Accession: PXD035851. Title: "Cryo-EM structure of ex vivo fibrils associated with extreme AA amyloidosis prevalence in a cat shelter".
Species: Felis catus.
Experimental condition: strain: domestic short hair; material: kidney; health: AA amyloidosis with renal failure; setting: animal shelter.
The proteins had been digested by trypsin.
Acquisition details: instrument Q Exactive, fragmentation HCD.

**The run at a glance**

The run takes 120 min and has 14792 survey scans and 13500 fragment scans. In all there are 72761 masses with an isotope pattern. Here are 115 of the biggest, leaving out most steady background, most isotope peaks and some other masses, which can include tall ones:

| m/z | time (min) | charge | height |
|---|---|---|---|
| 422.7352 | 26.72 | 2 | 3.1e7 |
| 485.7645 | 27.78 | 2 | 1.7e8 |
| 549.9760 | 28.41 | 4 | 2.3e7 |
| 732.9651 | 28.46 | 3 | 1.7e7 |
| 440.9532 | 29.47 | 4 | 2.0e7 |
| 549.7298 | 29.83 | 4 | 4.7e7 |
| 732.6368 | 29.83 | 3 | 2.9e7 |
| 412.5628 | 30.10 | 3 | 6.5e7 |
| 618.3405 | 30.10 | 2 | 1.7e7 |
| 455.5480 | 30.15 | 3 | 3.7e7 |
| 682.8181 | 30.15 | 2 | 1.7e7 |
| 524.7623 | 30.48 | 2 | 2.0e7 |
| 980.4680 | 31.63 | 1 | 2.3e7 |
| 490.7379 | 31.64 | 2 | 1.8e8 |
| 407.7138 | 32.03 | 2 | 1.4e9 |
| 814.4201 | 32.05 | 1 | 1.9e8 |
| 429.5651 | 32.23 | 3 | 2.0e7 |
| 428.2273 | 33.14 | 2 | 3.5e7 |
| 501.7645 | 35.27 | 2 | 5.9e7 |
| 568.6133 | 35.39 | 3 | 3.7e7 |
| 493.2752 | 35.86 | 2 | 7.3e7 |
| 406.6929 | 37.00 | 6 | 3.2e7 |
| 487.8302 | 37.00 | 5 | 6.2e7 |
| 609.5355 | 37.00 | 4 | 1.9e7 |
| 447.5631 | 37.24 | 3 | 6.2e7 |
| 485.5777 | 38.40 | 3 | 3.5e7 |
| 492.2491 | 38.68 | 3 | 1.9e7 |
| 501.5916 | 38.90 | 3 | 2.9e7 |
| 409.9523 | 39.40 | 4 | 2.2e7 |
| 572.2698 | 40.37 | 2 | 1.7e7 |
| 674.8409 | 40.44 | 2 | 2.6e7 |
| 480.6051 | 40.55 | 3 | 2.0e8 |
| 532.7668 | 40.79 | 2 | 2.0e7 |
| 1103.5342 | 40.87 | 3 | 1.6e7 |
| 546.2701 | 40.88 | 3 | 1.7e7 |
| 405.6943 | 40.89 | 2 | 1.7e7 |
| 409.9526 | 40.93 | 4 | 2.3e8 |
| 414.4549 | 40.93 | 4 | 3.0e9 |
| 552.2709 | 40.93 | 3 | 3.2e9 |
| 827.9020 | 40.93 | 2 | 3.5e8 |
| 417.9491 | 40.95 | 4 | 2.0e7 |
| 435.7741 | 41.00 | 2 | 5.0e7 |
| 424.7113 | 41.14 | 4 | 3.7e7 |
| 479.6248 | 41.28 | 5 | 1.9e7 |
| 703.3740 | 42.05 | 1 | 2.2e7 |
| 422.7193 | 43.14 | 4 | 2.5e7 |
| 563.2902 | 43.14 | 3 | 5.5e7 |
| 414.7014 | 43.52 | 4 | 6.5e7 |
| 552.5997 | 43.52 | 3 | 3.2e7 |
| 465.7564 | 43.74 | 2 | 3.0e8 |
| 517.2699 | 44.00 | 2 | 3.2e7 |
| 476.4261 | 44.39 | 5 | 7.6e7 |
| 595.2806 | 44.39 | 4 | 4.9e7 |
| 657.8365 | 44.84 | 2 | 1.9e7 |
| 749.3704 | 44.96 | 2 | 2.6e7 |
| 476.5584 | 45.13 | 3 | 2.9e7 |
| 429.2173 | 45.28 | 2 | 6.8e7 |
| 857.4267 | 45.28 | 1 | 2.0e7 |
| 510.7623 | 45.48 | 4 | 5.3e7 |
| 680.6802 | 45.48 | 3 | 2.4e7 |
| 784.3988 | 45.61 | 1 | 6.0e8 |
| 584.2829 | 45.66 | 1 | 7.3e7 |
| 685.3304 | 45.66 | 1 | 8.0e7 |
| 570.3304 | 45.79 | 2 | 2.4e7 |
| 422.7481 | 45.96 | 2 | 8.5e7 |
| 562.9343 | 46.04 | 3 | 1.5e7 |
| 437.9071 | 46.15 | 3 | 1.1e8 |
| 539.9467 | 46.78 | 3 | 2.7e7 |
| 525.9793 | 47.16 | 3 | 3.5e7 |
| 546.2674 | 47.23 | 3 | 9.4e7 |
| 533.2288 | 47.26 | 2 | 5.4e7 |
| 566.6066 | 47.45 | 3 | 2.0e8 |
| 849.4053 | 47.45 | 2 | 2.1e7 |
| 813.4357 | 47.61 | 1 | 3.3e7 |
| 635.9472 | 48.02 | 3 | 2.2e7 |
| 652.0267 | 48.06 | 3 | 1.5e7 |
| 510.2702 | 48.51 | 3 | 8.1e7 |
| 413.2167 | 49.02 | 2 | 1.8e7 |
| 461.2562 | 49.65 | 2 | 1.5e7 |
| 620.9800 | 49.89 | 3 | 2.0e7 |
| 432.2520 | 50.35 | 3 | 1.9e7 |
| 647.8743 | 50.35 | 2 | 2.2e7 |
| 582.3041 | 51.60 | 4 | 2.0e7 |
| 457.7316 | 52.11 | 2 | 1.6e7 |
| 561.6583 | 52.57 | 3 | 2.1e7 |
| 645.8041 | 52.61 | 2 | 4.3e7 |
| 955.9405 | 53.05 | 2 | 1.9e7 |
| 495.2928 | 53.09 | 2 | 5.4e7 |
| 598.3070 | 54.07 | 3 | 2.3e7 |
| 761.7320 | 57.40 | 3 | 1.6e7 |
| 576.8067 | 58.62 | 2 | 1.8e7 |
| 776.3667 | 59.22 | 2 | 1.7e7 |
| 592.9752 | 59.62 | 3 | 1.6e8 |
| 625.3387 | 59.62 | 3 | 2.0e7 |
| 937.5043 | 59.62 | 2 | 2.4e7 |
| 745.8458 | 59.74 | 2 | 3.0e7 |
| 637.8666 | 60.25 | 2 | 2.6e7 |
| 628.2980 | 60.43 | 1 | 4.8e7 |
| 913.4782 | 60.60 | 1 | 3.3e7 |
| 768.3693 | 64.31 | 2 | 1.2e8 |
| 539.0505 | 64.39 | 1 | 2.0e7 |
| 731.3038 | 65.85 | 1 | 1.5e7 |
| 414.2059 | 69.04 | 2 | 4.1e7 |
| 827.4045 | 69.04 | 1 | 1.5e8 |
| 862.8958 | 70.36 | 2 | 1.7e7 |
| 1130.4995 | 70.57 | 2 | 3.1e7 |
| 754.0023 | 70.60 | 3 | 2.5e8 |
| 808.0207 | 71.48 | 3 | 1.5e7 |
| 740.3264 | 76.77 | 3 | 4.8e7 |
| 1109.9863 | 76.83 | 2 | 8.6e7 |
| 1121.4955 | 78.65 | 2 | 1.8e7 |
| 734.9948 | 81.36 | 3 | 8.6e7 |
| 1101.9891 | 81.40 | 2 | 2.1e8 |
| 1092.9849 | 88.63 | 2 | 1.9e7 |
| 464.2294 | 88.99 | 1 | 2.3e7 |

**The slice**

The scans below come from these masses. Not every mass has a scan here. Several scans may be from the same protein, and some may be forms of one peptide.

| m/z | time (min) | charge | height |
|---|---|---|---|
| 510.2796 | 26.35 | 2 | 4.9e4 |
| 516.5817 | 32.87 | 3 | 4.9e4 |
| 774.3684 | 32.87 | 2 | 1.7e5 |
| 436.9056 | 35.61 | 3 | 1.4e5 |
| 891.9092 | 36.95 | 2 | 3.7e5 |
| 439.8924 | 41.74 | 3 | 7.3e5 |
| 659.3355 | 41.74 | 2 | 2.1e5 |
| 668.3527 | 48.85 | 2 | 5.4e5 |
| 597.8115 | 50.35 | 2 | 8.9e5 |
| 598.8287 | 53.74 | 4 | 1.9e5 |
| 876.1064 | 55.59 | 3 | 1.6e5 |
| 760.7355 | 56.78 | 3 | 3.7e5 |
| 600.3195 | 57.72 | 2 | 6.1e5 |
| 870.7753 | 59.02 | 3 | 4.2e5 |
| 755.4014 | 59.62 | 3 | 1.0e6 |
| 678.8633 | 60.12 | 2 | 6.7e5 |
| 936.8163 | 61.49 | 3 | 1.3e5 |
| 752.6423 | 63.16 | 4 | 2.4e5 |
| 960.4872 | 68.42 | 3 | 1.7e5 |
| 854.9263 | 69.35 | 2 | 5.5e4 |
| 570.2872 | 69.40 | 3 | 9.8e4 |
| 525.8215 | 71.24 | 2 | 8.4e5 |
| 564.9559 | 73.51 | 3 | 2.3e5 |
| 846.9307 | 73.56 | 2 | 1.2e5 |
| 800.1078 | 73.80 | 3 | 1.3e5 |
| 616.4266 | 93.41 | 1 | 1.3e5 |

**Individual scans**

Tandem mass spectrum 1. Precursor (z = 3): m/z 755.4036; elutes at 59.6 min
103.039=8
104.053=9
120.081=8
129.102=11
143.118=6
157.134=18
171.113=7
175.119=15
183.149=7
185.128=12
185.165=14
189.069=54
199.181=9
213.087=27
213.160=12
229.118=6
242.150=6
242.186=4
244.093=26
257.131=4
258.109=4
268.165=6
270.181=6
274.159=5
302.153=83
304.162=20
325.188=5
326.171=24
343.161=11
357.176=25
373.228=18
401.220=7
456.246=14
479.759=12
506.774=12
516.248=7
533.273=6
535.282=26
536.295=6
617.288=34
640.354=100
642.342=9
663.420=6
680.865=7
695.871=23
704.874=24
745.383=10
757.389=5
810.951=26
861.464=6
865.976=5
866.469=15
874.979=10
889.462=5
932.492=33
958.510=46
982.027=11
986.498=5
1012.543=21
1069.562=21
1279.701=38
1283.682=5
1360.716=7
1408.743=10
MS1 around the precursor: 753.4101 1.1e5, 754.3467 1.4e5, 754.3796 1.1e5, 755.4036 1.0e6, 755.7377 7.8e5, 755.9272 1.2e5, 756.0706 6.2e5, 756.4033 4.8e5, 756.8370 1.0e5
Top hit: MGLVDQLVEPLGPGLKPSEER
ID confidence: 0.99
Runners-up: -
From: enoyl-CoA hydratase (HADHA, A0ABI7XMS2)
Fragment annotation: 175.119 -> y1 +R, 304.162 -> y2 +E, 617.288 -> y5 +PSE, 745.383 -> y6 +K, 1012.543 -> y9 +PGL, 506.774 -> y9++, 1069.562 -> y10 +G, 535.282 -> y10++, 1279.701 -> y12 +PL, 640.354 -> y12++, 1408.743 -> y13 +E, 704.874 -> y13++, 810.951 -> y15++ +LV, 874.979 -> y16++ +Q, 932.492 -> y17++ +D, 982.027 -> y18++ +V, 189.069 -> b2 +MG, 302.153 -> b3 +L, 401.220 -> b4 +V, 516.248 -> b5 +D, 757.389 -> b7 +QL, 695.871 -> y13-H2O++, 865.976 -> y16-H2O++, 866.469 -> y16-NH3++, 274.159 -> a3, 373.228 -> a4, 143.118 -> internal-GL-CO, 171.113 -> internal-GL, 185.165 -> internal-LV-CO, 213.160 -> internal-LV, 229.118 -> internal-VE, 242.150 -> internal-QL, 242.186 -> internal-LK, 244.093 -> internal-DQ, 268.165 -> internal-PLG, 270.181 -> internal-GLV, 325.188 -> internal-LGPG, 326.171 -> internal-VEP, 343.161 -> internal-VDQ, 357.176 -> internal-DQL, 456.246 -> internal-LVDQ, 104.053 -> imm. M

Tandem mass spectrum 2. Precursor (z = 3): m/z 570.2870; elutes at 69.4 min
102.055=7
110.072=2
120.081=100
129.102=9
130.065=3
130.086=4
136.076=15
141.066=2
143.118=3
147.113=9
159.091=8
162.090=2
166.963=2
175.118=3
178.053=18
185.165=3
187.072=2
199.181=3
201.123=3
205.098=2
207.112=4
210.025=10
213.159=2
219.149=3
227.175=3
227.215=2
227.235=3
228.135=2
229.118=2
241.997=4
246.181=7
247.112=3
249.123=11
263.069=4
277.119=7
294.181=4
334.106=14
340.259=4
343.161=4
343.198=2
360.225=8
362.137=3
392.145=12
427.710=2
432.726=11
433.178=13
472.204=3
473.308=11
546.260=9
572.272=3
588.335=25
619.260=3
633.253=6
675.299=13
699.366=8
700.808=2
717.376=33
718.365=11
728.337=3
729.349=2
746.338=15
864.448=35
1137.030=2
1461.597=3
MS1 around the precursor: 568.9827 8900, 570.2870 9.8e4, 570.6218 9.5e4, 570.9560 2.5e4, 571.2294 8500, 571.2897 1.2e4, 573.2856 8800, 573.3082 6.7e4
Top hit: ADM[Oxidation]VIEAVFEDLNVK
ID confidence: 0.99
Runners-up: -
From: enoyl-CoA hydratase (HADHA, A0ABI7XMS2)
Fragment annotation: 147.113 -> y1 +K, 246.181 -> y2 +V, 360.225 -> y3 +N, 473.308 -> y4 +L, 588.335 -> y5 +D, 717.376 -> y6 +E, 864.448 -> y7 +F, 432.726 -> y7++, 187.072 -> b2 +AD, 334.106 -> b3 +M[Oxidation], 433.178 -> b4 +V, 546.260 -> b5 +I, 675.299 -> b6 +E, 746.338 -> b7 +A, 129.102 -> y1-H2O, 130.086 -> y1-NH3, 343.198 -> y3-NH3, 699.366 -> y6-H2O, 185.165 -> internal-VI-CO, 201.123 -> internal-DL-CO, 213.159 -> internal-VI, 228.135 -> internal-LN, 229.118 -> internal-DL, 247.112 -> internal-M[Oxidation]V, 249.123 -> internal-FE-CO, 263.069 -> internal-DM[Oxidation], 277.119 -> internal-FE, 343.161 -> internal-DLN, 362.137 -> internal-DM[Oxidation]V, 392.145 -> internal-FED, 472.204 -> internal-EDLN, 102.055 -> imm. E, 120.081 -> imm. F

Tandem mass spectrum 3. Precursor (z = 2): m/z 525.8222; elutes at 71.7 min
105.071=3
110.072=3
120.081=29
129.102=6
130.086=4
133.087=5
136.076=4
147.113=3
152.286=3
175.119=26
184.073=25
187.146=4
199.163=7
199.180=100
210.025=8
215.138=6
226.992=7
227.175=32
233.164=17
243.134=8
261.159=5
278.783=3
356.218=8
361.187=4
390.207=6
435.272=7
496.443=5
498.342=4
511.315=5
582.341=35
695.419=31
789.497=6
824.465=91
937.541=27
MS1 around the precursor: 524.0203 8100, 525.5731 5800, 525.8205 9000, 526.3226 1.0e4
Top hit: ILELFFLR
ID confidence: 0.99
Runners-up: -
From: 11-beta-hydroxysteroid dehydrogenase 1 (HSD11B1, A0ABI7W8E6)
Fragment annotation: 175.119 -> y1 +R, 435.272 -> y3 +FL, 582.341 -> y4 +F, 695.419 -> y5 +L, 824.465 -> y6 +E, 937.541 -> y7 +L, 227.175 -> b2 +IL, 356.218 -> b3 +E, 199.180 -> a2, 215.138 -> internal-LE-CO, 233.164 -> internal-LF-CO, 243.134 -> internal-LE, 261.159 -> internal-LF, 120.081 -> imm. F

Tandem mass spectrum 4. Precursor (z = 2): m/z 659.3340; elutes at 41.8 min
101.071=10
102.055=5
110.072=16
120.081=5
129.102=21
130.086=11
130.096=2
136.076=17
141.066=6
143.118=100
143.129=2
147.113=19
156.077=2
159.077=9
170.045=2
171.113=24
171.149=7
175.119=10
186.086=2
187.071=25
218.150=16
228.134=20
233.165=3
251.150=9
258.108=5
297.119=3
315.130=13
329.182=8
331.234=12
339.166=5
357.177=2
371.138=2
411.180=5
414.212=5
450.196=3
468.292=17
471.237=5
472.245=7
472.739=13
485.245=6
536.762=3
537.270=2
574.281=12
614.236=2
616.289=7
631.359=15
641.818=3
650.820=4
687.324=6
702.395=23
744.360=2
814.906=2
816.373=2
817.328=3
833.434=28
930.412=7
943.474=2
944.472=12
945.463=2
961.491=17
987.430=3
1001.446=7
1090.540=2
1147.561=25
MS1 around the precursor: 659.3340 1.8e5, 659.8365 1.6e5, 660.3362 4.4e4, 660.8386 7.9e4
Top hit: GIGEQMAYHLAK
ID confidence: 0.99
Runners-up: -
From: 11-beta-hydroxysteroid dehydrogenase 1 (HSD11B1, A0ABI7W8E6)
Fragment annotation: 147.113 -> y1 +K, 218.150 -> y2 +A, 331.234 -> y3 +L, 468.292 -> y4 +H, 631.359 -> y5 +Y, 702.395 -> y6 +A, 833.434 -> y7 +M, 961.491 -> y8 +Q, 1090.540 -> y9 +E, 1147.561 -> y10 +G, 574.281 -> y10++, 171.113 -> b2 +GI, 228.134 -> b3 +G, 357.177 -> b4 +E, 987.430 -> b9, 129.102 -> y1-H2O, 130.086 -> y1-NH3, 944.472 -> y8-NH3, 472.739 -> y8-NH3++, 536.762 -> y9-H2O++, 339.166 -> b4-H2O, 143.118 -> a2, 329.182 -> a4, 650.820 -> precursor-NH3++, 159.077 -> internal-GE-CO, 187.071 -> internal-GE, 251.150 -> internal-HL, 258.108 -> internal-EQ, 297.119 -> internal-GEQ-H2O, 315.130 -> internal-GEQ, 414.212 -> internal-YHL, 101.071 -> imm. Q, 102.055 -> imm. E, 110.072 -> imm. H, 136.076 -> imm. Y

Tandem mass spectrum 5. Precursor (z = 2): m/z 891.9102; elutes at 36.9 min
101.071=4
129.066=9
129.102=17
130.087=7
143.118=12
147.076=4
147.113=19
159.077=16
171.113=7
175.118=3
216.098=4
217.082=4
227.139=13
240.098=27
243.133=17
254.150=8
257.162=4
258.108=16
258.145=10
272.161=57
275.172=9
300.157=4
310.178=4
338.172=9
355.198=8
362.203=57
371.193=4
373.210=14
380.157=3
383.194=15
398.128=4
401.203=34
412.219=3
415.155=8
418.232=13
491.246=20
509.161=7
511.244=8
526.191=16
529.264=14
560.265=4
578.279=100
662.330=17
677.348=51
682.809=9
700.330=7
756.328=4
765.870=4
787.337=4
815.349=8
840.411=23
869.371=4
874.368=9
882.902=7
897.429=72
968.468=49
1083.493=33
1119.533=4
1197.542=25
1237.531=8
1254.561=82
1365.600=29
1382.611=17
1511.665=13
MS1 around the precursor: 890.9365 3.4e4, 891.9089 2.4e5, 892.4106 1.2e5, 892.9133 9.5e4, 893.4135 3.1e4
Top hit: TGIEQGNDAGYVSESQK
ID confidence: 0.99
Runners-up: -
From: enoyl-CoA hydratase (HADHA, A0ABI7XMS2)
Fragment annotation: 147.113 -> y1 +K, 275.172 -> y2 +Q, 362.203 -> y3 +S, 491.246 -> y4 +E, 578.279 -> y5 +S, 677.348 -> y6 +V, 840.411 -> y7 +Y, 897.429 -> y8 +G, 968.468 -> y9 +A, 1083.493 -> y10 +D, 1197.542 -> y11 +N, 1254.561 -> y12 +G, 1382.611 -> y13 +Q, 1511.665 -> y14 +E, 756.328 -> y14++, 159.077 -> b2 +TG, 272.161 -> b3 +I, 401.203 -> b4 +E, 529.264 -> b5 +Q, 700.330 -> b7 +GN, 815.349 -> b8 +D, 129.102 -> y1-H2O, 130.087 -> y1-NH3, 257.162 -> y2-H2O, 258.145 -> y2-NH3, 560.265 -> y5-H2O, 1237.531 -> y12-NH3, 1365.600 -> y13-NH3, 682.809 -> y13-H2O++, 254.150 -> b3-H2O, 383.194 -> b4-H2O, 511.244 -> b5-H2O, 869.371 -> b9-NH3, 373.210 -> a4, 882.902 -> precursor-H2O++, 129.066 -> internal-AG, 143.118 -> internal-GI-CO, 171.113 -> internal-GI, 216.098 -> internal-SQ, 217.082 -> internal-SE, 240.098 -> internal-EQ-H2O, 243.133 -> internal-IE, 258.108 -> internal-EQ, 300.157 -> internal-GIE, 371.193 -> internal-IEQ, 415.155 -> internal-QGND, 101.071 -> imm. Q

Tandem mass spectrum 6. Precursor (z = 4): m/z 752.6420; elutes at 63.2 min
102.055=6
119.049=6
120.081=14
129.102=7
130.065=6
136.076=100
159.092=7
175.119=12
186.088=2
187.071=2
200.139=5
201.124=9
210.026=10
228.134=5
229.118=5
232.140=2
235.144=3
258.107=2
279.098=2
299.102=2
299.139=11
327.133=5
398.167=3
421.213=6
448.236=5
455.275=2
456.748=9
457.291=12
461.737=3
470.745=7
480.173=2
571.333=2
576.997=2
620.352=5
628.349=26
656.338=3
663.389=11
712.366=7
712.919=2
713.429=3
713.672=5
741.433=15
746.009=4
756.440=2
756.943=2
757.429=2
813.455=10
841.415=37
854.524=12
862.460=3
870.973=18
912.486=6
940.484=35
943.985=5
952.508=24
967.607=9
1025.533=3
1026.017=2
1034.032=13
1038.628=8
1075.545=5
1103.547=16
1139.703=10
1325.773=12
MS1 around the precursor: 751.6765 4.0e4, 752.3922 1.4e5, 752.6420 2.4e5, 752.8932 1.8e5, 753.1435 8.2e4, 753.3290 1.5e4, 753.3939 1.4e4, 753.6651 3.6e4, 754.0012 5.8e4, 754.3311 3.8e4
Top hit: GGALRQEEVYYDNSVWTALLLGNPGRK with an M+1 precursor
ID confidence: 0.99
Runners-up: -
From: 11-beta-hydroxysteroid dehydrogenase 1 (HSD11B1, A0ABI7W8E6)
Fragment annotation: 457.291 -> y4, 571.333 -> y5 +N, 628.349 -> y6 +G, 741.433 -> y7 +L, 854.524 -> y8 +L, 967.607 -> y9 +L, 1038.628 -> y10 +A, 1139.703 -> y11 +T, 1325.773 -> y12 +W, 663.389 -> y12++, 712.919 -> y13++ +V, 756.440 -> y14++ +S, 813.455 -> y15++ +N, 870.973 -> y16++ +D, 952.508 -> y17++ +Y, 1034.032 -> y18++ +Y, 186.088 -> b3 +GGA, 455.275 -> b5 +LR, 712.366 -> b7 +QE, 841.415 -> b8 +E, 421.213 -> b8++, 940.484 -> b9 +V, 470.745 -> b9++, 1103.547 -> b10 +Y, 129.102 -> y1-H2O, 862.460 -> y16-NH3++, 943.985 -> y17-NH3++, 1025.533 -> y18-NH3++, 461.737 -> b9-H2O++, 912.486 -> a9, 201.124 -> internal-EV-CO, 229.118 -> internal-EV, 258.107 -> internal-QE, 279.098 -> internal-YD, 299.139 -> internal-YY-CO, 327.133 -> internal-YY, 480.173 -> internal-YDNS, 102.055 -> imm. E, 136.076 -> imm. Y, 159.092 -> imm. W, 756.943 -> y14++ isotope

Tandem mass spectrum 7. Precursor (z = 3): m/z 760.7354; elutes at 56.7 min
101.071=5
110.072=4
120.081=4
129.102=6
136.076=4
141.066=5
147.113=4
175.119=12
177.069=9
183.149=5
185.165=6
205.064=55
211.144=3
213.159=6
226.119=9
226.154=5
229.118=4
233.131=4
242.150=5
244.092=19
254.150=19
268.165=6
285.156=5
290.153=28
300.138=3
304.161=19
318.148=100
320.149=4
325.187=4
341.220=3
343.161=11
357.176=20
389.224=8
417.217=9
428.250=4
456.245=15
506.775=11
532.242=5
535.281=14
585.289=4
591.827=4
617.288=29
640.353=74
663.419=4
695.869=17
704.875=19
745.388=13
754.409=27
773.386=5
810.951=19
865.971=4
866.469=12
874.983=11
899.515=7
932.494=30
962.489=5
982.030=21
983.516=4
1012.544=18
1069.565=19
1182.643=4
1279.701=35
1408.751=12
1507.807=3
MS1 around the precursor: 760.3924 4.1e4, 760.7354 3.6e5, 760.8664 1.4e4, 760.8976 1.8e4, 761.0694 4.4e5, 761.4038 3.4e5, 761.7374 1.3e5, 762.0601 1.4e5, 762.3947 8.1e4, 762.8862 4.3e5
Compared with scan 1, this peptide measures about 16.00 Da heavier. Shared peaks include that scan's y12, y12++, y13, y13++, y15++, y16++, y17++ and y18++. Shifted by that mass: scan 1's b2 to 205.064, b3 to 318.148, b4 to 417.217, b5 to 532.242, b7 to 773.386.
Top hit: M[Oxidation]GLVDQLVEPLGPGLKPSEER
ID confidence: 0.99
Runners-up: -
From: enoyl-CoA hydratase (HADHA, A0ABI7XMS2)
Fragment annotation: 175.119 -> y1 +R, 304.161 -> y2 +E, 617.288 -> y5 +PSE, 745.388 -> y6 +K, 1012.544 -> y9 +PGL, 506.775 -> y9++, 1069.565 -> y10 +G, 535.281 -> y10++, 1182.643 -> y11 +L, 591.827 -> y11++, 1279.701 -> y12 +P, 640.353 -> y12++, 1408.751 -> y13 +E, 704.875 -> y13++, 1507.807 -> y14 +V, 754.409 -> y14++, 810.951 -> y15++ +L, 874.983 -> y16++ +Q, 932.494 -> y17++ +D, 982.030 -> y18++ +V, 205.064 -> b2 +M[Oxidation]G, 318.148 -> b3 +L, 417.217 -> b4 +V, 532.242 -> b5 +D, 773.386 -> b7 +QL, 695.869 -> y13-H2O++, 865.971 -> y16-H2O++, 866.469 -> y16-NH3++, 141.066 -> b2-CH4SO, 254.150 -> b3-CH4SO, 300.138 -> b3-H2O, 177.069 -> a2, 290.153 -> a3, 389.224 -> a4, 183.149 -> internal-PL-CO, 185.165 -> internal-LV-CO, 211.144 -> internal-PL, 213.159 -> internal-LV, 226.154 -> internal-KP, 229.118 -> internal-VE, 242.150 -> internal-QL, 244.092 -> internal-DQ, 268.165 -> internal-PLG, 325.187 -> internal-LGPG, 341.220 -> internal-QLV, 343.161 -> internal-VDQ, 357.176 -> internal-DQL, 456.245 -> internal-LVDQ, 101.071 -> imm. Q

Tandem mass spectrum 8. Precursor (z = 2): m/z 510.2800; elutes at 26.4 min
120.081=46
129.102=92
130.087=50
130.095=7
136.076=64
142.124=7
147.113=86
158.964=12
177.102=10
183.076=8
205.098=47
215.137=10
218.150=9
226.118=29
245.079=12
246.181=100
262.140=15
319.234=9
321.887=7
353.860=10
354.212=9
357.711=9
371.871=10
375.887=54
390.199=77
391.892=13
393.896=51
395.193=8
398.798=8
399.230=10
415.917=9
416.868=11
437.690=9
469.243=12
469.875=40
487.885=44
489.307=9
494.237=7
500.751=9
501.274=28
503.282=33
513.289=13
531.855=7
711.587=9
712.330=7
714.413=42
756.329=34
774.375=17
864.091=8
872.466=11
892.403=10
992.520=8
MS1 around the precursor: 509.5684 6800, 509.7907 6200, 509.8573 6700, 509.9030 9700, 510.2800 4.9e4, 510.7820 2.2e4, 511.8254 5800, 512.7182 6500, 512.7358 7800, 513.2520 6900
Top hit: FGTPQKDVK
ID confidence: 0.80
Runners-up: -
From: enoyl-CoA hydratase (HADHA, A0ABI7XMS2), if the peptide is right
Fragment annotation: 147.113 -> y1 +K, 246.181 -> y2 +V, 489.307 -> y4 +KD, 714.413 -> y6 +PQ, 357.711 -> y6++, 205.098 -> b2 +FG, 774.375 -> b7, 129.102 -> y1-H2O, 130.087 -> y1-NH3, 399.230 -> y7-H2O++, 177.102 -> a2, 501.274 -> precursor-H2O++, 354.212 -> internal-PQK, 469.243 -> internal-PQKD, 120.081 -> imm. F

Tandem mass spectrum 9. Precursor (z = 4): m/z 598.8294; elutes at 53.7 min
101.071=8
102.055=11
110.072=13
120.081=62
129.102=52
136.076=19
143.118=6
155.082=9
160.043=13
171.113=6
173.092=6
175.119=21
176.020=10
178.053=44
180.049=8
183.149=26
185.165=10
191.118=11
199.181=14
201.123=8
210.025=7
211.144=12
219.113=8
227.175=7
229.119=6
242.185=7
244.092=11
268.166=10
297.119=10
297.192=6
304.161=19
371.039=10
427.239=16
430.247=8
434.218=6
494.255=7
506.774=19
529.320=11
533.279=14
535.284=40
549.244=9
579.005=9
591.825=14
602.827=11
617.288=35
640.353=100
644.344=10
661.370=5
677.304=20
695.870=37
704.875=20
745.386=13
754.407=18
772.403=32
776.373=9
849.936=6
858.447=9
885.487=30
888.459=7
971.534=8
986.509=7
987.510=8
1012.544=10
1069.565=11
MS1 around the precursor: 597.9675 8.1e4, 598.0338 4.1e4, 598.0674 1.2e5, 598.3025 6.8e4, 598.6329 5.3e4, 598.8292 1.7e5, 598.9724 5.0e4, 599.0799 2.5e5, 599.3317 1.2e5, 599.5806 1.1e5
Relative to scan 1, this peptide measures about 128.10 Da heavier. Recurring here: that scan's y5, y6, y9, y9++, y10, y10++, y12++ and y13++. Moved by the same mass: scan 1's b3 to 430.247 (b4 here), b4 to 529.320 (b5 here), b5 to 644.344 (b6 here), b7 to 885.487 (b8 here).
Top hit: KMGLVDQLVEPLGPGLKPSEER
ID confidence: 0.99
Runners-up: -
From: enoyl-CoA hydratase (HADHA, A0ABI7XMS2)
Fragment annotation: 175.119 -> y1 +R, 304.161 -> y2 +E, 617.288 -> y5 +PSE, 745.386 -> y6 +K, 1012.544 -> y9 +PGL, 506.774 -> y9++, 1069.565 -> y10 +G, 535.284 -> y10++, 591.825 -> y11++ +L, 640.353 -> y12++ +P, 427.239 -> y12+++, 704.875 -> y13++ +E, 754.407 -> y14++ +V, 430.247 -> b4, 529.320 -> b5 +V, 644.344 -> b6 +D, 772.403 -> b7 +Q, 885.487 -> b8 +L, 695.870 -> y13-H2O++, 143.118 -> internal-GL-CO, 155.082 -> internal-GP, 171.113 -> internal-GL, 183.149 -> internal-PL-CO, 201.123 -> internal-VE-CO, 211.144 -> internal-PL, 229.119 -> internal-VE, 242.185 -> internal-LK, 244.092 -> internal-DQ, 268.166 -> internal-PLG, 101.071 -> imm. Q, 102.055 -> imm. E

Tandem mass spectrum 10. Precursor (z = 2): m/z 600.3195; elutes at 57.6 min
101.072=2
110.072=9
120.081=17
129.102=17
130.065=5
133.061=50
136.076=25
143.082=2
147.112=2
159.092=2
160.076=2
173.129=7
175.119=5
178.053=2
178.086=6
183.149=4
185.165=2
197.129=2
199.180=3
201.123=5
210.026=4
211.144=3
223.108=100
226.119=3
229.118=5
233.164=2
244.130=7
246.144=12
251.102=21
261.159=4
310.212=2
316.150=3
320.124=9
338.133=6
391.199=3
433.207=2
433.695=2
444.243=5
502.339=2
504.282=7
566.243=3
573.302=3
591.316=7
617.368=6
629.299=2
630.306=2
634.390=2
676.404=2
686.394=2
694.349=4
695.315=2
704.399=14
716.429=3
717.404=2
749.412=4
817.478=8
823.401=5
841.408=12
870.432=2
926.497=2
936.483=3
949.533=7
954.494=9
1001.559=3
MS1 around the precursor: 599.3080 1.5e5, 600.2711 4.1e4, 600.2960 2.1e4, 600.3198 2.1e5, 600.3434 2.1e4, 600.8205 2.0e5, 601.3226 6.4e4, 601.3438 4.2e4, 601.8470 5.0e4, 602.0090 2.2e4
Top hit: SYSLDKFIIN
ID confidence: 0.99
Runners-up: -
From: 11-beta-hydroxysteroid dehydrogenase 1 (HSD11B1, A0ABI7W8E6)
Fragment annotation: 133.061 -> y1 +N, 246.144 -> y2 +I, 634.390 -> y5 +KFI, 749.412 -> y6 +D, 949.533 -> y8 +SL, 251.102 -> b2 +SY, 338.133 -> b3 +S, 566.243 -> b5 +LD, 694.349 -> b6 +K, 841.408 -> b7 +F, 954.494 -> b8 +I, 229.118 -> y2-NH3, 617.368 -> y5-NH3, 320.124 -> b3-H2O, 433.207 -> b4-H2O, 823.401 -> b7-H2O, 936.483 -> b8-H2O, 223.108 -> a2, 926.497 -> a8, 591.316 -> precursor-H2O++, 173.129 -> internal-SL-CO, 201.123 -> internal-SL, 233.164 -> internal-FI-CO, 244.130 -> internal-DK, 261.159 -> internal-FI, 316.150 -> internal-SLD, 391.199 -> internal-DKF, 444.243 -> internal-SLDK, 502.339 -> internal-KFII, 504.282 -> internal-LDKF, 120.081 -> imm. F, 136.076 -> imm. Y

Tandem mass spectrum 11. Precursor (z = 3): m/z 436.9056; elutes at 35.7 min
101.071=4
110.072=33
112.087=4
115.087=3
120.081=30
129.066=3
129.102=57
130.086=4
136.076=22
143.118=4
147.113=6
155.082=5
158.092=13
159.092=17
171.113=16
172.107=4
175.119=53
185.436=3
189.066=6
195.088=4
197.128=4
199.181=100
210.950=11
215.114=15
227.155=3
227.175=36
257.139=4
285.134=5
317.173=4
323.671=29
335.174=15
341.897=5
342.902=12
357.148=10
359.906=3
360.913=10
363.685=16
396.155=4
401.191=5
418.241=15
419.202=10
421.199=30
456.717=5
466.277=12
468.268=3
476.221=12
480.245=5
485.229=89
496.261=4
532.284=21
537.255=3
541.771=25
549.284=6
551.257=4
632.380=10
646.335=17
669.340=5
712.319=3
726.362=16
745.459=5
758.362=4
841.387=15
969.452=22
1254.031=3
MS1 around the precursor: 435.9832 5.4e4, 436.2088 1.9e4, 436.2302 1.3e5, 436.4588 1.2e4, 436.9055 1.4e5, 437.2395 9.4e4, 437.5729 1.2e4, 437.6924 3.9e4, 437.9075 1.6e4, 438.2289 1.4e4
Top hit: LLIGADGHNSGVR
ID confidence: 0.99
Runners-up: -
From: Ubiquinone biosynthesis monooxygenase COQ6, mitochondrial (COQ6, A0ABI8A7X2)
Fragment annotation: 175.119 -> y1 +R, 418.241 -> y4 +SGV, 532.284 -> y5 +N, 669.340 -> y6 +H, 335.174 -> y6++, 726.362 -> y7 +G, 363.685 -> y7++, 841.387 -> y8 +D, 421.199 -> y8++, 456.717 -> y9++ +A, 969.452 -> y10 +G, 485.229 -> y10++, 541.771 -> y11++ +I, 227.175 -> b2 +LL, 158.092 -> y1-NH3, 476.221 -> y10-H2O++, 199.181 -> a2, 101.071 -> internal-GA-CO, 129.066 -> internal-GA, 143.118 -> internal-IG-CO, 171.113 -> internal-IG, 195.088 -> internal-GH, 110.072 -> imm. H, 112.087 -> imm. R-NH3

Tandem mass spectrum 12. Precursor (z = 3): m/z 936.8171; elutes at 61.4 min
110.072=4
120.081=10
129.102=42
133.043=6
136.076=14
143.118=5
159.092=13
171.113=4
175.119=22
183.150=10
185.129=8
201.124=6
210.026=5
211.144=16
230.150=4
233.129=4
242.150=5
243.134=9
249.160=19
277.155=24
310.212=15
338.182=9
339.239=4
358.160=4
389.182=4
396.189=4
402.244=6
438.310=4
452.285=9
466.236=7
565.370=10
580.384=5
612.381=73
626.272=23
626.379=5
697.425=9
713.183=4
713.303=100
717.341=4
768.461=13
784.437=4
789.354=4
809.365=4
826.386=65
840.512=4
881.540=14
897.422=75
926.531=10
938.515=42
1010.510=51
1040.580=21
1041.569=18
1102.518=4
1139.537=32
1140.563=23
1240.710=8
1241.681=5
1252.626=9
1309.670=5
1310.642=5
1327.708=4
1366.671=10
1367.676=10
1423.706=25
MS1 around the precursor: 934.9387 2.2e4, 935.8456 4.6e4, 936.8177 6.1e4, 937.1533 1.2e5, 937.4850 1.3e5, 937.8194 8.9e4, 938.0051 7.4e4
Top hit: STKPIVAAISGSC[Carbamidomethyl]LGGGLELAISC[Carbamidomethyl]QYR
ID confidence: 0.99
Runners-up: -
From: enoyl-CoA hydratase (HADHA, A0ABI7XMS2)
Fragment annotation: 175.119 -> y1 +R, 338.182 -> y2 +Y, 466.236 -> y3 +Q, 626.272 -> y4 +C[Carbamidomethyl], 713.303 -> y5 +S, 826.386 -> y6 +I, 897.422 -> y7 +A, 1010.510 -> y8 +L, 1139.537 -> y9 +E, 1252.626 -> y10 +L, 1309.670 -> y11 +G, 1366.671 -> y12 +G, 1423.706 -> y13 +G, 159.092 -> b3++ +STK, 626.379 -> b6 +PIV, 697.425 -> b7 +A, 768.461 -> b8 +A, 881.540 -> b9 +I, 809.365 -> y6-NH3, 143.118 -> internal-VA-CO, 171.113 -> internal-VA, 183.150 -> internal-PI-CO, 185.129 -> internal-AI, 201.124 -> internal-IS, 211.144 -> internal-PI, 230.150 -> internal-TK, 242.150 -> internal-VAA, 243.134 -> internal-LE, 310.212 -> internal-PIV, 339.239 -> internal-KPI, 438.310 -> internal-KPIV, 452.285 -> internal-PIVAA, 565.370 -> internal-PIVAAI, 133.043 -> imm. C(cam), 136.076 -> imm. Y, 1367.676 -> y12 isotope

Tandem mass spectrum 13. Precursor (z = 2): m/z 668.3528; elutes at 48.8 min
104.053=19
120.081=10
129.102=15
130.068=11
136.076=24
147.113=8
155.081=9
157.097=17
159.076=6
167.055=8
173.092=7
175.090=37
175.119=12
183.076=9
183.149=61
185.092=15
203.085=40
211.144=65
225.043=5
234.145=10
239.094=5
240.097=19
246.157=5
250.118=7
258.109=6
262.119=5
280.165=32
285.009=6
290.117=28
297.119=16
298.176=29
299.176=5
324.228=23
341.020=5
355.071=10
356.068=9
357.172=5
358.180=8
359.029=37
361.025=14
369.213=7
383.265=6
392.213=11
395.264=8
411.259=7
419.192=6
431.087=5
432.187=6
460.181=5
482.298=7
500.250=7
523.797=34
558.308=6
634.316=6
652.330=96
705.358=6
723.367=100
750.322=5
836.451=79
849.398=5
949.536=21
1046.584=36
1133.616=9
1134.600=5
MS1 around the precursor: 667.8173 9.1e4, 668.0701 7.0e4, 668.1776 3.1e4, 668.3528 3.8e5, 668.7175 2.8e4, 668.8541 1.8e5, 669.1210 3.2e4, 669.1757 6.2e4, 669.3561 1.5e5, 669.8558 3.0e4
Top hit: MASPLIAPYSASK
ID confidence: 0.99
Runners-up: -
From: 11-beta-hydroxysteroid dehydrogenase 1 (HSD11B1, A0ABI7W8E6)
Fragment annotation: 147.113 -> y1 +K, 234.145 -> y2 +S, 392.213 -> y4 +SA, 652.330 -> y6 +PY, 723.367 -> y7 +A, 836.451 -> y8 +I, 949.536 -> y9 +L, 1046.584 -> y10 +P, 523.797 -> y10++, 1133.616 -> y11 +S, 203.085 -> b2 +MA, 290.117 -> b3 +S, 500.250 -> b5 +PL, 129.102 -> y1-H2O, 634.316 -> y6-H2O, 705.358 -> y7-H2O, 558.308 -> y11-H2O++, 175.090 -> a2, 262.119 -> a3, 157.097 -> internal-SP-CO, 159.076 -> internal-AS, 183.149 -> internal-PL-CO, 185.092 -> internal-SP, 211.144 -> internal-PL, 280.165 -> internal-SPL-H2O, 298.176 -> internal-SPL, 324.228 -> internal-PLI, 369.213 -> internal-ASPL, 395.264 -> internal-PLIA, 411.259 -> internal-SPLI, 419.192 -> internal-APYS, 104.053 -> imm. M, 136.076 -> imm. Y

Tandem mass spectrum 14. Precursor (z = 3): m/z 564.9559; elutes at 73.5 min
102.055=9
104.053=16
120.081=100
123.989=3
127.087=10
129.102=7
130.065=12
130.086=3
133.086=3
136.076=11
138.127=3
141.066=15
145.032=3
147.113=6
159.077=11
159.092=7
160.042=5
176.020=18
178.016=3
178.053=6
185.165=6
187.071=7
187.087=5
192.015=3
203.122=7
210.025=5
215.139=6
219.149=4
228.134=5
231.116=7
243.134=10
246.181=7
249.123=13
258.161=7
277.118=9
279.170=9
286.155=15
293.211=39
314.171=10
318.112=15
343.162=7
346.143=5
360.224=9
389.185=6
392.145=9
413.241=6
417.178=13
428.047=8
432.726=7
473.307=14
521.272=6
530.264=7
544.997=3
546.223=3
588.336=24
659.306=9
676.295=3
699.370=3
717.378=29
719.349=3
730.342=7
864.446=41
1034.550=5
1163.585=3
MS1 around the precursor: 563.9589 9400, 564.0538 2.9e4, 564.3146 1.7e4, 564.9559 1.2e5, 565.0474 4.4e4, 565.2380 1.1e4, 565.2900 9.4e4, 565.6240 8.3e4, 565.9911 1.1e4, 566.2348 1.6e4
Relative to scan 2, the neutral mass is about 15.99 Da lighter. Recurring here: that scan's y1, y2, y3, y4, y5, y6, y7 and y7++. Shifted by that mass: scan 2's b3 to 318.112, b4 to 417.178, b5 to 530.264, b6 to 659.306, b7 to 730.342.
Top hit: ADMVIEAVFEDLNVK
ID confidence: 0.99
Runners-up: -
From: enoyl-CoA hydratase (HADHA, A0ABI7XMS2)
Fragment annotation: 147.113 -> y1 +K, 246.181 -> y2 +V, 360.224 -> y3 +N, 473.307 -> y4 +L, 588.336 -> y5 +D, 717.378 -> y6 +E, 864.446 -> y7 +F, 432.726 -> y7++, 1034.550 -> y9 +AV, 1163.585 -> y10 +E, 187.071 -> b2 +AD, 318.112 -> b3 +M, 417.178 -> b4 +V, 530.264 -> b5 +I, 659.306 -> b6 +E, 730.342 -> b7 +A, 129.102 -> y1-H2O, 130.086 -> y1-NH3, 286.155 -> y5-NH3++, 699.370 -> y6-H2O, 159.077 -> a2, 389.185 -> a4, 203.122 -> internal-MV-CO, 215.139 -> internal-IE-CO, 228.134 -> internal-LN, 231.116 -> internal-MV, 243.134 -> internal-IE, 249.123 -> internal-FE-CO, 277.118 -> internal-FE, 314.171 -> internal-IEA, 343.162 -> internal-DLN, 346.143 -> internal-DMV, 392.145 -> internal-FED, 413.241 -> internal-VIEA, 102.055 -> imm. E, 104.053 -> imm. M, 120.081 -> imm. F

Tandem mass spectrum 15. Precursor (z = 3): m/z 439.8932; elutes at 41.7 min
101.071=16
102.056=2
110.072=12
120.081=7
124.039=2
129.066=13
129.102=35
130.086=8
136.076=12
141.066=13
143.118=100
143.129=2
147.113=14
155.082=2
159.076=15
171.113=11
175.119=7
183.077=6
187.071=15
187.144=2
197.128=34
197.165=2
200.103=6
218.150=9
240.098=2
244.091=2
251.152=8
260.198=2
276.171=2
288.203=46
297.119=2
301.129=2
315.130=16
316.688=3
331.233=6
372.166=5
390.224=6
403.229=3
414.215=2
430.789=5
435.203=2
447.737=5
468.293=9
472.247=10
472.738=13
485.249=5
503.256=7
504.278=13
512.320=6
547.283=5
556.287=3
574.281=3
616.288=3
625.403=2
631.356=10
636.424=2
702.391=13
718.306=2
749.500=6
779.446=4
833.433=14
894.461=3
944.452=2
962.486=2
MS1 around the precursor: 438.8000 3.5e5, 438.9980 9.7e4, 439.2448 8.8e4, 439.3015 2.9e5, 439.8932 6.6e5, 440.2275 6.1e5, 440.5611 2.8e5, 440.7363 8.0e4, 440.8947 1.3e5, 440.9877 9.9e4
Same neutral mass as scan 4, at another charge and at about the same time. Recurring here: scan 4's y1, y2, y3, y4, y5, y6, y7 and y10++.
Top hit: GIGEQMAYHLAK
ID confidence: 0.99
Runners-up: -
From: 11-beta-hydroxysteroid dehydrogenase 1 (HSD11B1, A0ABI7W8E6)
Fragment annotation: 147.113 -> y1 +K, 218.150 -> y2 +A, 331.233 -> y3 +L, 468.293 -> y4 +H, 631.356 -> y5 +Y, 702.391 -> y6 +A, 833.433 -> y7 +M, 574.281 -> y10++ +GEQ, 171.113 -> b2 +GI, 129.102 -> y1-H2O, 130.086 -> y1-NH3, 472.738 -> y8-NH3++, 143.118 -> a2, 297.119 -> internal-GEQ-H2O, 315.130 -> internal-GEQ, 372.166 -> internal-AYH, 414.215 -> internal-YHL, 485.249 -> internal-AYHL, 101.071 -> imm. Q, 102.056 -> imm. E, 110.072 -> imm. H, 136.076 -> imm. Y

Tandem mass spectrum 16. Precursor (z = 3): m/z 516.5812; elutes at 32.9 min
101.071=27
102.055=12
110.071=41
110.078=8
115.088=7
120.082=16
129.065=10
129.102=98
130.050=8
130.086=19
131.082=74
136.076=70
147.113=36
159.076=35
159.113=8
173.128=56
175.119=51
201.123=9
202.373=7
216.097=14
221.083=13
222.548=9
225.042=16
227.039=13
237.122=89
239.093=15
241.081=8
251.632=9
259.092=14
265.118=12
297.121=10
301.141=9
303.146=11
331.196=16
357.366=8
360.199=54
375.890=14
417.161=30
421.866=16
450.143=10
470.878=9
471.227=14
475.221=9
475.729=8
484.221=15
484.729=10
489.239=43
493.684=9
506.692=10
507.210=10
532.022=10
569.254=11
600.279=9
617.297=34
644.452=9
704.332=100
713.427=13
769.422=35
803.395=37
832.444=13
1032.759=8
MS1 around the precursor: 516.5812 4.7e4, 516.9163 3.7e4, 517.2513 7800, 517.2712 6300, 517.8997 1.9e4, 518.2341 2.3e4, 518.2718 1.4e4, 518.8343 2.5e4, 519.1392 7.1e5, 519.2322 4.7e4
Top hit: SAEEVTQVSQEGQR
ID confidence: 0.99
Runners-up: -
From: enoyl-CoA hydratase (HADHA, A0ABI7XMS2)
Fragment annotation: 175.119 -> y1 +R, 360.199 -> y3 +GQ, 489.239 -> y4 +E, 617.297 -> y5 +Q, 704.332 -> y6 +S, 803.395 -> y7 +V, 159.076 -> b2 +SA, 417.161 -> b4 +EE, 471.227 -> y4-H2O, 600.279 -> y5-NH3, 131.082 -> a2, 101.071 -> imm. Q, 102.055 -> imm. E

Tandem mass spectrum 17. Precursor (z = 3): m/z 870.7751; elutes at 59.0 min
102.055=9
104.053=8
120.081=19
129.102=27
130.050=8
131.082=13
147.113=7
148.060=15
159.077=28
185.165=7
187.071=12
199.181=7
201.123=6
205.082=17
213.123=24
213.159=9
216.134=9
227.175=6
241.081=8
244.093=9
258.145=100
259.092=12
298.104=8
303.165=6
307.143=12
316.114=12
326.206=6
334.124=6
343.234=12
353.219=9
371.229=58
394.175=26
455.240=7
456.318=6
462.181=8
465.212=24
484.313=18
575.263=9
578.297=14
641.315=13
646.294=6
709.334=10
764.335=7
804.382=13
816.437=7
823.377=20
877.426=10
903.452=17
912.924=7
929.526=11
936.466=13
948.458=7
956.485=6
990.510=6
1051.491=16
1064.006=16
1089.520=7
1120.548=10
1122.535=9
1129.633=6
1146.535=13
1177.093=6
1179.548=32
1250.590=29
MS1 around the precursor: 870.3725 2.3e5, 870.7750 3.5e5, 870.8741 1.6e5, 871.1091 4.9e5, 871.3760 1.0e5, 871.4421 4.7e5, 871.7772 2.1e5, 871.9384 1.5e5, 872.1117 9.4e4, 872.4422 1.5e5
Top hit: SAVLISSKPGC[Carbamidomethyl]FIAGADINMLASC[Carbamidomethyl]K
ID confidence: 0.99
Runners-up: -
From: enoyl-CoA hydratase (HADHA, A0ABI7XMS2)
Fragment annotation: 147.113 -> y1 +K, 307.143 -> y2 +C[Carbamidomethyl], 394.175 -> y3 +S, 465.212 -> y4 +A, 578.297 -> y5 +L, 709.334 -> y6 +M, 823.377 -> y7 +N, 936.466 -> y8 +I, 1051.491 -> y9 +D, 1122.535 -> y10 +A, 1179.548 -> y11 +G, 1250.590 -> y12 +A, 912.924 -> y17++, 1064.006 -> y20++ +SSK, 1120.548 -> y21++ +I, 1177.093 -> y22++ +L, 159.077 -> b2 +SA, 258.145 -> b3 +V, 371.229 -> b4 +L, 484.313 -> b5 +I, 129.102 -> y1-H2O, 353.219 -> b4-H2O, 131.082 -> a2, 343.234 -> a4, 456.318 -> a5, 185.165 -> internal-VL-CO, 187.071 -> internal-AD, 199.181 -> internal-LI-CO, 201.123 -> internal-IS, 213.159 -> internal-VL, 216.134 -> internal-SK, 227.175 -> internal-LI, 244.093 -> internal-GAD, 303.165 -> internal-SSK, 462.181 -> internal-PGC[Carbamidomethyl]F, 575.263 -> internal-PGC[Carbamidomethyl]FI, 104.053 -> imm. M, 120.081 -> imm. F

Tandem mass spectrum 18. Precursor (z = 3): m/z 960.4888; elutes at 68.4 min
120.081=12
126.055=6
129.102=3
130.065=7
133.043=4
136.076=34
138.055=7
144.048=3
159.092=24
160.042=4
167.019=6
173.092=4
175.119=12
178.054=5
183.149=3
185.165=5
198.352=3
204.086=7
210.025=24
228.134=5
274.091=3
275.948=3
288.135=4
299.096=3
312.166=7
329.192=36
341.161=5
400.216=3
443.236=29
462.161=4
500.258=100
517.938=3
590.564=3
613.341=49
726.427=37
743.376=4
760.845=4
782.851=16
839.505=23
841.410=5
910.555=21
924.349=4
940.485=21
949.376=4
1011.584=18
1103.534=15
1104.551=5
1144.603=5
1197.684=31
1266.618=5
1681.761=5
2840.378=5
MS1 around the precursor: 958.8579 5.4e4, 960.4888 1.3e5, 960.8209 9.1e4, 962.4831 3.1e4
Top hit: GGALRQEEVYYDNSVWTALLLGNPGR with an M+1 precursor
ID confidence: 0.98
Runners-up: -
From: 11-beta-hydroxysteroid dehydrogenase 1 (HSD11B1, A0ABI7W8E6)
Fragment annotation: 175.119 -> y1 +R, 329.192 -> y3 +PG, 443.236 -> y4 +N, 500.258 -> y5 +G, 613.341 -> y6 +L, 726.427 -> y7 +L, 839.505 -> y8 +L, 910.555 -> y9 +A, 1011.584 -> y10 +T, 1197.684 -> y11 +W, 841.410 -> b8, 940.485 -> b9 +V, 1103.534 -> b10 +Y, 1266.618 -> b11 +Y, 1681.761 -> b15, 312.166 -> y3-NH3, 782.851 -> b14-H2O++, 173.092 -> internal-TA, 288.135 -> internal-WT, 136.076 -> imm. Y, 159.092 -> imm. W

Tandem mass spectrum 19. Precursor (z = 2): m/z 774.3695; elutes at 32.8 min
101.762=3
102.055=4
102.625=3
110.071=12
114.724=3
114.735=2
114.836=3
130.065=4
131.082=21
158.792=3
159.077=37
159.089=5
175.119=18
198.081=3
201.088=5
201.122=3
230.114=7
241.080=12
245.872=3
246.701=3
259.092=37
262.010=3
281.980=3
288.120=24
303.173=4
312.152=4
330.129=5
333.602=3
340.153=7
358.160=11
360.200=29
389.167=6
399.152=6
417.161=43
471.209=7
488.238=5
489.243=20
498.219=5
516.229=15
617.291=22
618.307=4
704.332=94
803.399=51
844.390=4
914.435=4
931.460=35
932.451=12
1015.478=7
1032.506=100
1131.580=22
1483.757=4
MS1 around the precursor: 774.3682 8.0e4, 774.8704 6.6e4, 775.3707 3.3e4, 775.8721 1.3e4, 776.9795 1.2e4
The same neutral mass as scan 16, in a different charge state and at about the same time. Recurring here: scan 16's b2, b4, y1, y3, y4, y6 and y7.
Top hit: SAEEVTQVSQEGQR
ID confidence: 0.99
Runners-up: -
From: enoyl-CoA hydratase (HADHA, A0ABI7XMS2)
Fragment annotation: 175.119 -> y1 +R, 303.173 -> y2 +Q, 360.200 -> y3 +G, 489.243 -> y4 +E, 704.332 -> y6 +SQ, 803.399 -> y7 +V, 931.460 -> y8 +Q, 1032.506 -> y9 +T, 1131.580 -> y10 +V, 159.077 -> b2 +SA, 288.120 -> b3 +E, 417.161 -> b4 +E, 516.229 -> b5 +V, 914.435 -> y8-NH3, 1015.478 -> y9-NH3, 399.152 -> b4-H2O, 498.219 -> b5-H2O, 131.082 -> a2, 389.167 -> a4, 488.238 -> a5, 201.088 -> internal-AE, 201.122 -> internal-VT, 230.114 -> internal-TQ, 241.080 -> internal-EE-H2O, 259.092 -> internal-EE, 330.129 -> internal-AEE, 340.153 -> internal-EEV-H2O, 358.160 -> internal-EEV, 102.055 -> imm. E

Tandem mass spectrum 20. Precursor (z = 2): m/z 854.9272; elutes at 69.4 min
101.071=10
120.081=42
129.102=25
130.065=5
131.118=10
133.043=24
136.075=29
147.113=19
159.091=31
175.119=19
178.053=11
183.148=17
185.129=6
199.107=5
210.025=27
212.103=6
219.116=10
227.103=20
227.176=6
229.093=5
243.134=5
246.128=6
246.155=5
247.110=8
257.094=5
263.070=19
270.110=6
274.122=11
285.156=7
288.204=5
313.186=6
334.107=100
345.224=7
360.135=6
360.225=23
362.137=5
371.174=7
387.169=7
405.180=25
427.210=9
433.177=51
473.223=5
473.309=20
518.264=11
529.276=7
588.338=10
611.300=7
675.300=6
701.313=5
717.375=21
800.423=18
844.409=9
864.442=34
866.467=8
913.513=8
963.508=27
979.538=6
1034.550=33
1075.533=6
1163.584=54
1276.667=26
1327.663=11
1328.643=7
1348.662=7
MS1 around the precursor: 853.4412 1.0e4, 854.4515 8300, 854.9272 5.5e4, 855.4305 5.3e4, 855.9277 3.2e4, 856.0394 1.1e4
The same neutral mass as scan 2, in a different charge state and at about the same time. Recurring here: that scan's b4, b6, y1, y3, y4, y5, y6 and y7.
Top hit: ADM[Oxidation]VIEAVFEDLNVK
ID confidence: 0.99
Runners-up: -
From: enoyl-CoA hydratase (HADHA, A0ABI7XMS2)
Fragment annotation: 147.113 -> y1 +K, 360.225 -> y3 +NV, 473.309 -> y4 +L, 588.338 -> y5 +D, 717.375 -> y6 +E, 864.442 -> y7 +F, 963.508 -> y8 +V, 1034.550 -> y9 +A, 1163.584 -> y10 +E, 1276.667 -> y11 +I, 334.107 -> b3 +ADM[Oxidation], 433.177 -> b4 +V, 675.300 -> b6 +IE, 129.102 -> y1-H2O, 270.110 -> b3-CH4SO, 611.300 -> b6-CH4SO, 405.180 -> a4, 219.116 -> internal-M[Oxidation]V-CO, 243.134 -> internal-IE, 247.110 -> internal-M[Oxidation]V, 263.070 -> internal-DM[Oxidation], 362.137 -> internal-DM[Oxidation]V, 120.081 -> imm. F

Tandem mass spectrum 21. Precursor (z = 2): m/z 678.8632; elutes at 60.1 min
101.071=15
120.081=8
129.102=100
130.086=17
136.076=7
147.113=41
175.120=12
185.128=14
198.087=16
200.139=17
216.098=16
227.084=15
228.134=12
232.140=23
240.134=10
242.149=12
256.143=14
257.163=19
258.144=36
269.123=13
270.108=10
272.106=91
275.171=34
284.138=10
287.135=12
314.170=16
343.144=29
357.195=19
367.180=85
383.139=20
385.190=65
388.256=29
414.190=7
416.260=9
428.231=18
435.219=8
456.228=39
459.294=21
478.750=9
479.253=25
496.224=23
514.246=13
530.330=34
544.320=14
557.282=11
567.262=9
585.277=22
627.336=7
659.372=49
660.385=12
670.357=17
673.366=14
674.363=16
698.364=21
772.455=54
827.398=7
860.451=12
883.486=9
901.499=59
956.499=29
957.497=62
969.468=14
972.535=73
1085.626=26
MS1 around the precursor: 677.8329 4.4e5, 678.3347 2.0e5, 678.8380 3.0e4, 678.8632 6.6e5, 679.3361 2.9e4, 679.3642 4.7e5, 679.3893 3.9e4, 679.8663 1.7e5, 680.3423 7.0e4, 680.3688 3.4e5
Top hit: GQQRVEEAPSKK
ID confidence: 0.65
Runners-up: -
From: BOD1/SHG1 domain-containing protein (BOD1L1, A0ABI7YAD5), if the peptide is right
Fragment annotation: 147.113 -> y1 +K, 459.294 -> y4 +PSK, 530.330 -> y5 +A, 659.372 -> y6 +E, 698.364 -> b6, 827.398 -> b7 +E, 129.102 -> y1-H2O, 130.086 -> y1-NH3, 670.357 -> precursor-NH3++, 101.071 -> imm. Q

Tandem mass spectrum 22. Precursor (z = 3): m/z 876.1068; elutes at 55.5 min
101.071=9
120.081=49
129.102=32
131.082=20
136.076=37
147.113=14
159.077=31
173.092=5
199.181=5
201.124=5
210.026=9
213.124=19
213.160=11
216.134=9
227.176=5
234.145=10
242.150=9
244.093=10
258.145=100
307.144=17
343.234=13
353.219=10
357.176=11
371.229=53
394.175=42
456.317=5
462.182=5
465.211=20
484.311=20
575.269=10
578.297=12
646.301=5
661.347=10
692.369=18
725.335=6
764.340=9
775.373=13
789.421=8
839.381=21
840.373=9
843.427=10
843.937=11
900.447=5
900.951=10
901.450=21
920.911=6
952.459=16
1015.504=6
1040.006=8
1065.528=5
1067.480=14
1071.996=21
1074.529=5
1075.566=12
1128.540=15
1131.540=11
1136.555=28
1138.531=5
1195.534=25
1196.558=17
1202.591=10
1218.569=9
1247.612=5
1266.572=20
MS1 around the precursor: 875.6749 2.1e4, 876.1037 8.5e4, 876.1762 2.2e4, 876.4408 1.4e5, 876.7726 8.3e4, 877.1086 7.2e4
Against scan 17, this peptide measures about 16.00 Da heavier. The peaks in common include scan 17's b3, b4, b5, y1, y2, y3, y4 and y5. Moved by the same mass: that scan's y6 to 725.335, y7 to 839.381, y8 to 952.459, y9 to 1067.480, y10 to 1138.531.
Top hit: SAVLISSKPGC[Carbamidomethyl]FIAGADINM[Oxidation]LASC[Carbamidomethyl]K
ID confidence: 0.99
Runners-up: -
From: enoyl-CoA hydratase (HADHA, A0ABI7XMS2)
Fragment annotation: 147.113 -> y1 +K, 307.144 -> y2 +C[Carbamidomethyl], 394.175 -> y3 +S, 465.211 -> y4 +A, 578.297 -> y5 +L, 725.335 -> y6 +M[Oxidation], 839.381 -> y7 +N, 952.459 -> y8 +I, 1067.480 -> y9 +D, 1138.531 -> y10 +A, 1195.534 -> y11 +G, 1266.572 -> y12 +A, 920.911 -> y17++, 1071.996 -> y20++ +SSK, 1128.540 -> y21++ +I, 159.077 -> b2 +SA, 258.145 -> b3 +V, 371.229 -> b4 +L, 484.311 -> b5 +I, 129.102 -> y1-H2O, 775.373 -> y7-CH4SO, 1074.529 -> y10-CH4SO, 1131.540 -> y11-CH4SO, 1202.591 -> y12-CH4SO, 1040.006 -> y20-CH4SO++, 353.219 -> b4-H2O, 131.082 -> a2, 343.234 -> a4, 456.317 -> a5, 199.181 -> internal-LI-CO, 201.124 -> internal-IS, 213.160 -> internal-VL, 216.134 -> internal-SK, 227.176 -> internal-LI, 242.150 -> internal-IAG, 244.093 -> internal-GAD, 357.176 -> internal-GADI, 462.182 -> internal-PGC[Carbamidomethyl]F, 646.301 -> internal-PGC[Carbamidomethyl]FIA, 120.081 -> imm. F

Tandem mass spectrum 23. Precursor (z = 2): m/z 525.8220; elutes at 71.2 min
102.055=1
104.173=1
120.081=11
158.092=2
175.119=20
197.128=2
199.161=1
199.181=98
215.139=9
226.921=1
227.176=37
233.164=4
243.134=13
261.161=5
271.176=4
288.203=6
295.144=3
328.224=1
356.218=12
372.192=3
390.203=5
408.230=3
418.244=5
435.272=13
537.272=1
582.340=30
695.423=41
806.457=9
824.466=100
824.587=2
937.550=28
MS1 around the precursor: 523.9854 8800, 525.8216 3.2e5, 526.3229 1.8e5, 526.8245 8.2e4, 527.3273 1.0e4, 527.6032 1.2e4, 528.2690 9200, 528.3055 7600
The same precursor as scan 3. The peaks in common include scan 3's b2, b3, y1, y3, y4, y5, y6 and y7.
Top hit: ILELFFLR
ID confidence: 0.99
Runners-up: -
From: 11-beta-hydroxysteroid dehydrogenase 1 (HSD11B1, A0ABI7W8E6)
Fragment annotation: 175.119 -> y1 +R, 288.203 -> y2 +L, 435.272 -> y3 +F, 582.340 -> y4 +F, 695.423 -> y5 +L, 824.466 -> y6 +E, 937.550 -> y7 +L, 227.176 -> b2 +IL, 356.218 -> b3 +E, 158.092 -> y1-NH3, 271.176 -> y2-NH3, 418.244 -> y3-NH3, 806.457 -> y6-H2O, 199.181 -> a2, 328.224 -> a3, 215.139 -> internal-LE-CO, 233.164 -> internal-LF-CO, 243.134 -> internal-LE, 261.161 -> internal-LF, 295.144 -> internal-FF, 372.192 -> internal-ELF-H2O, 390.203 -> internal-ELF, 408.230 -> internal-LFF, 537.272 -> internal-ELFF, 102.055 -> imm. E, 120.081 -> imm. F

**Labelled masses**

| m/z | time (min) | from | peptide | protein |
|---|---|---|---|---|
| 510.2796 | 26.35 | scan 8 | FGTPQKDVK (uncertain) | HADHA, if the peptide is right |
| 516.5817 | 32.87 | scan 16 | SAEEVTQVSQEGQR | HADHA |
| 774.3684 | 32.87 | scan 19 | SAEEVTQVSQEGQR | HADHA |
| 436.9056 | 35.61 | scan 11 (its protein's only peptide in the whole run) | LLIGADGHNSGVR | COQ6 (rests on one peptide) |
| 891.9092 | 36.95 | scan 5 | TGIEQGNDAGYVSESQK | HADHA |
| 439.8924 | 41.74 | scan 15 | GIGEQMAYHLAK | HSD11B1 |
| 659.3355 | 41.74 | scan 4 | GIGEQMAYHLAK | HSD11B1 |
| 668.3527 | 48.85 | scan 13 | MASPLIAPYSASK | HSD11B1 |
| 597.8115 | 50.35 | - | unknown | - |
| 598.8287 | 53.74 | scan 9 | KMGLVDQLVEPLGPGLKPSEER | HADHA |
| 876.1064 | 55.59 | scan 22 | SAVLISSKPGC[Carbamidomethyl]FIAGADINM[Oxidation]LASC[Carbamidomethyl]K | HADHA |
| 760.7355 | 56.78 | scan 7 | M[Oxidation]GLVDQLVEPLGPGLKPSEER | HADHA |
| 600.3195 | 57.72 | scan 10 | SYSLDKFIIN | HSD11B1 |
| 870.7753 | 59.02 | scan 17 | SAVLISSKPGC[Carbamidomethyl]FIAGADINMLASC[Carbamidomethyl]K | HADHA |
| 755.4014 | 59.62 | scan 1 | MGLVDQLVEPLGPGLKPSEER | HADHA |
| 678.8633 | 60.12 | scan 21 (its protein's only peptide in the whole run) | GQQRVEEAPSKK (uncertain) | BOD1L1, if the peptide is right (rests on one peptide) |
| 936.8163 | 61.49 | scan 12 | STKPIVAAISGSC[Carbamidomethyl]LGGGLELAISC[Carbamidomethyl]QYR | HADHA |
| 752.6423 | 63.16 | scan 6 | GGALRQEEVYYDNSVWTALLLGNPGRK with an M+1 precursor | HSD11B1 |
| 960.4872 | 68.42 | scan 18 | GGALRQEEVYYDNSVWTALLLGNPGR with an M+1 precursor | HSD11B1 |
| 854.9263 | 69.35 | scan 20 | ADM[Oxidation]VIEAVFEDLNVK | HADHA |
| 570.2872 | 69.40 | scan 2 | ADM[Oxidation]VIEAVFEDLNVK | HADHA |
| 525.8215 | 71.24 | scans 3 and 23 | ILELFFLR | HSD11B1 |
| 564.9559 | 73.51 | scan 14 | ADMVIEAVFEDLNVK | HADHA |
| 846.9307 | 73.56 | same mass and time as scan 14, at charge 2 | ADMVIEAVFEDLNVK | HADHA |
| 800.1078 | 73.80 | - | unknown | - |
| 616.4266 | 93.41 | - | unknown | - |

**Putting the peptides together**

- Scans 1, 2, 5, 7, 9, 12, 14, 16, 17, 19, 20 and 22: 7 peptides of enoyl-CoA hydratase (HADHA, A0ABI7XMS2). These scans cover residues 87-125, 133-159, 214-235, 310-326 and 441-455 of its 791 residues. Scan 8 may belong here too.
- Scans 3, 4, 6, 10, 13, 15, 18 and 23: 6 peptides of 11-beta-hydroxysteroid dehydrogenase 1 (HSD11B1, A0ABI7W8E6). These scans cover residues 45-56, 175-187 and 248-292 of its 292 residues.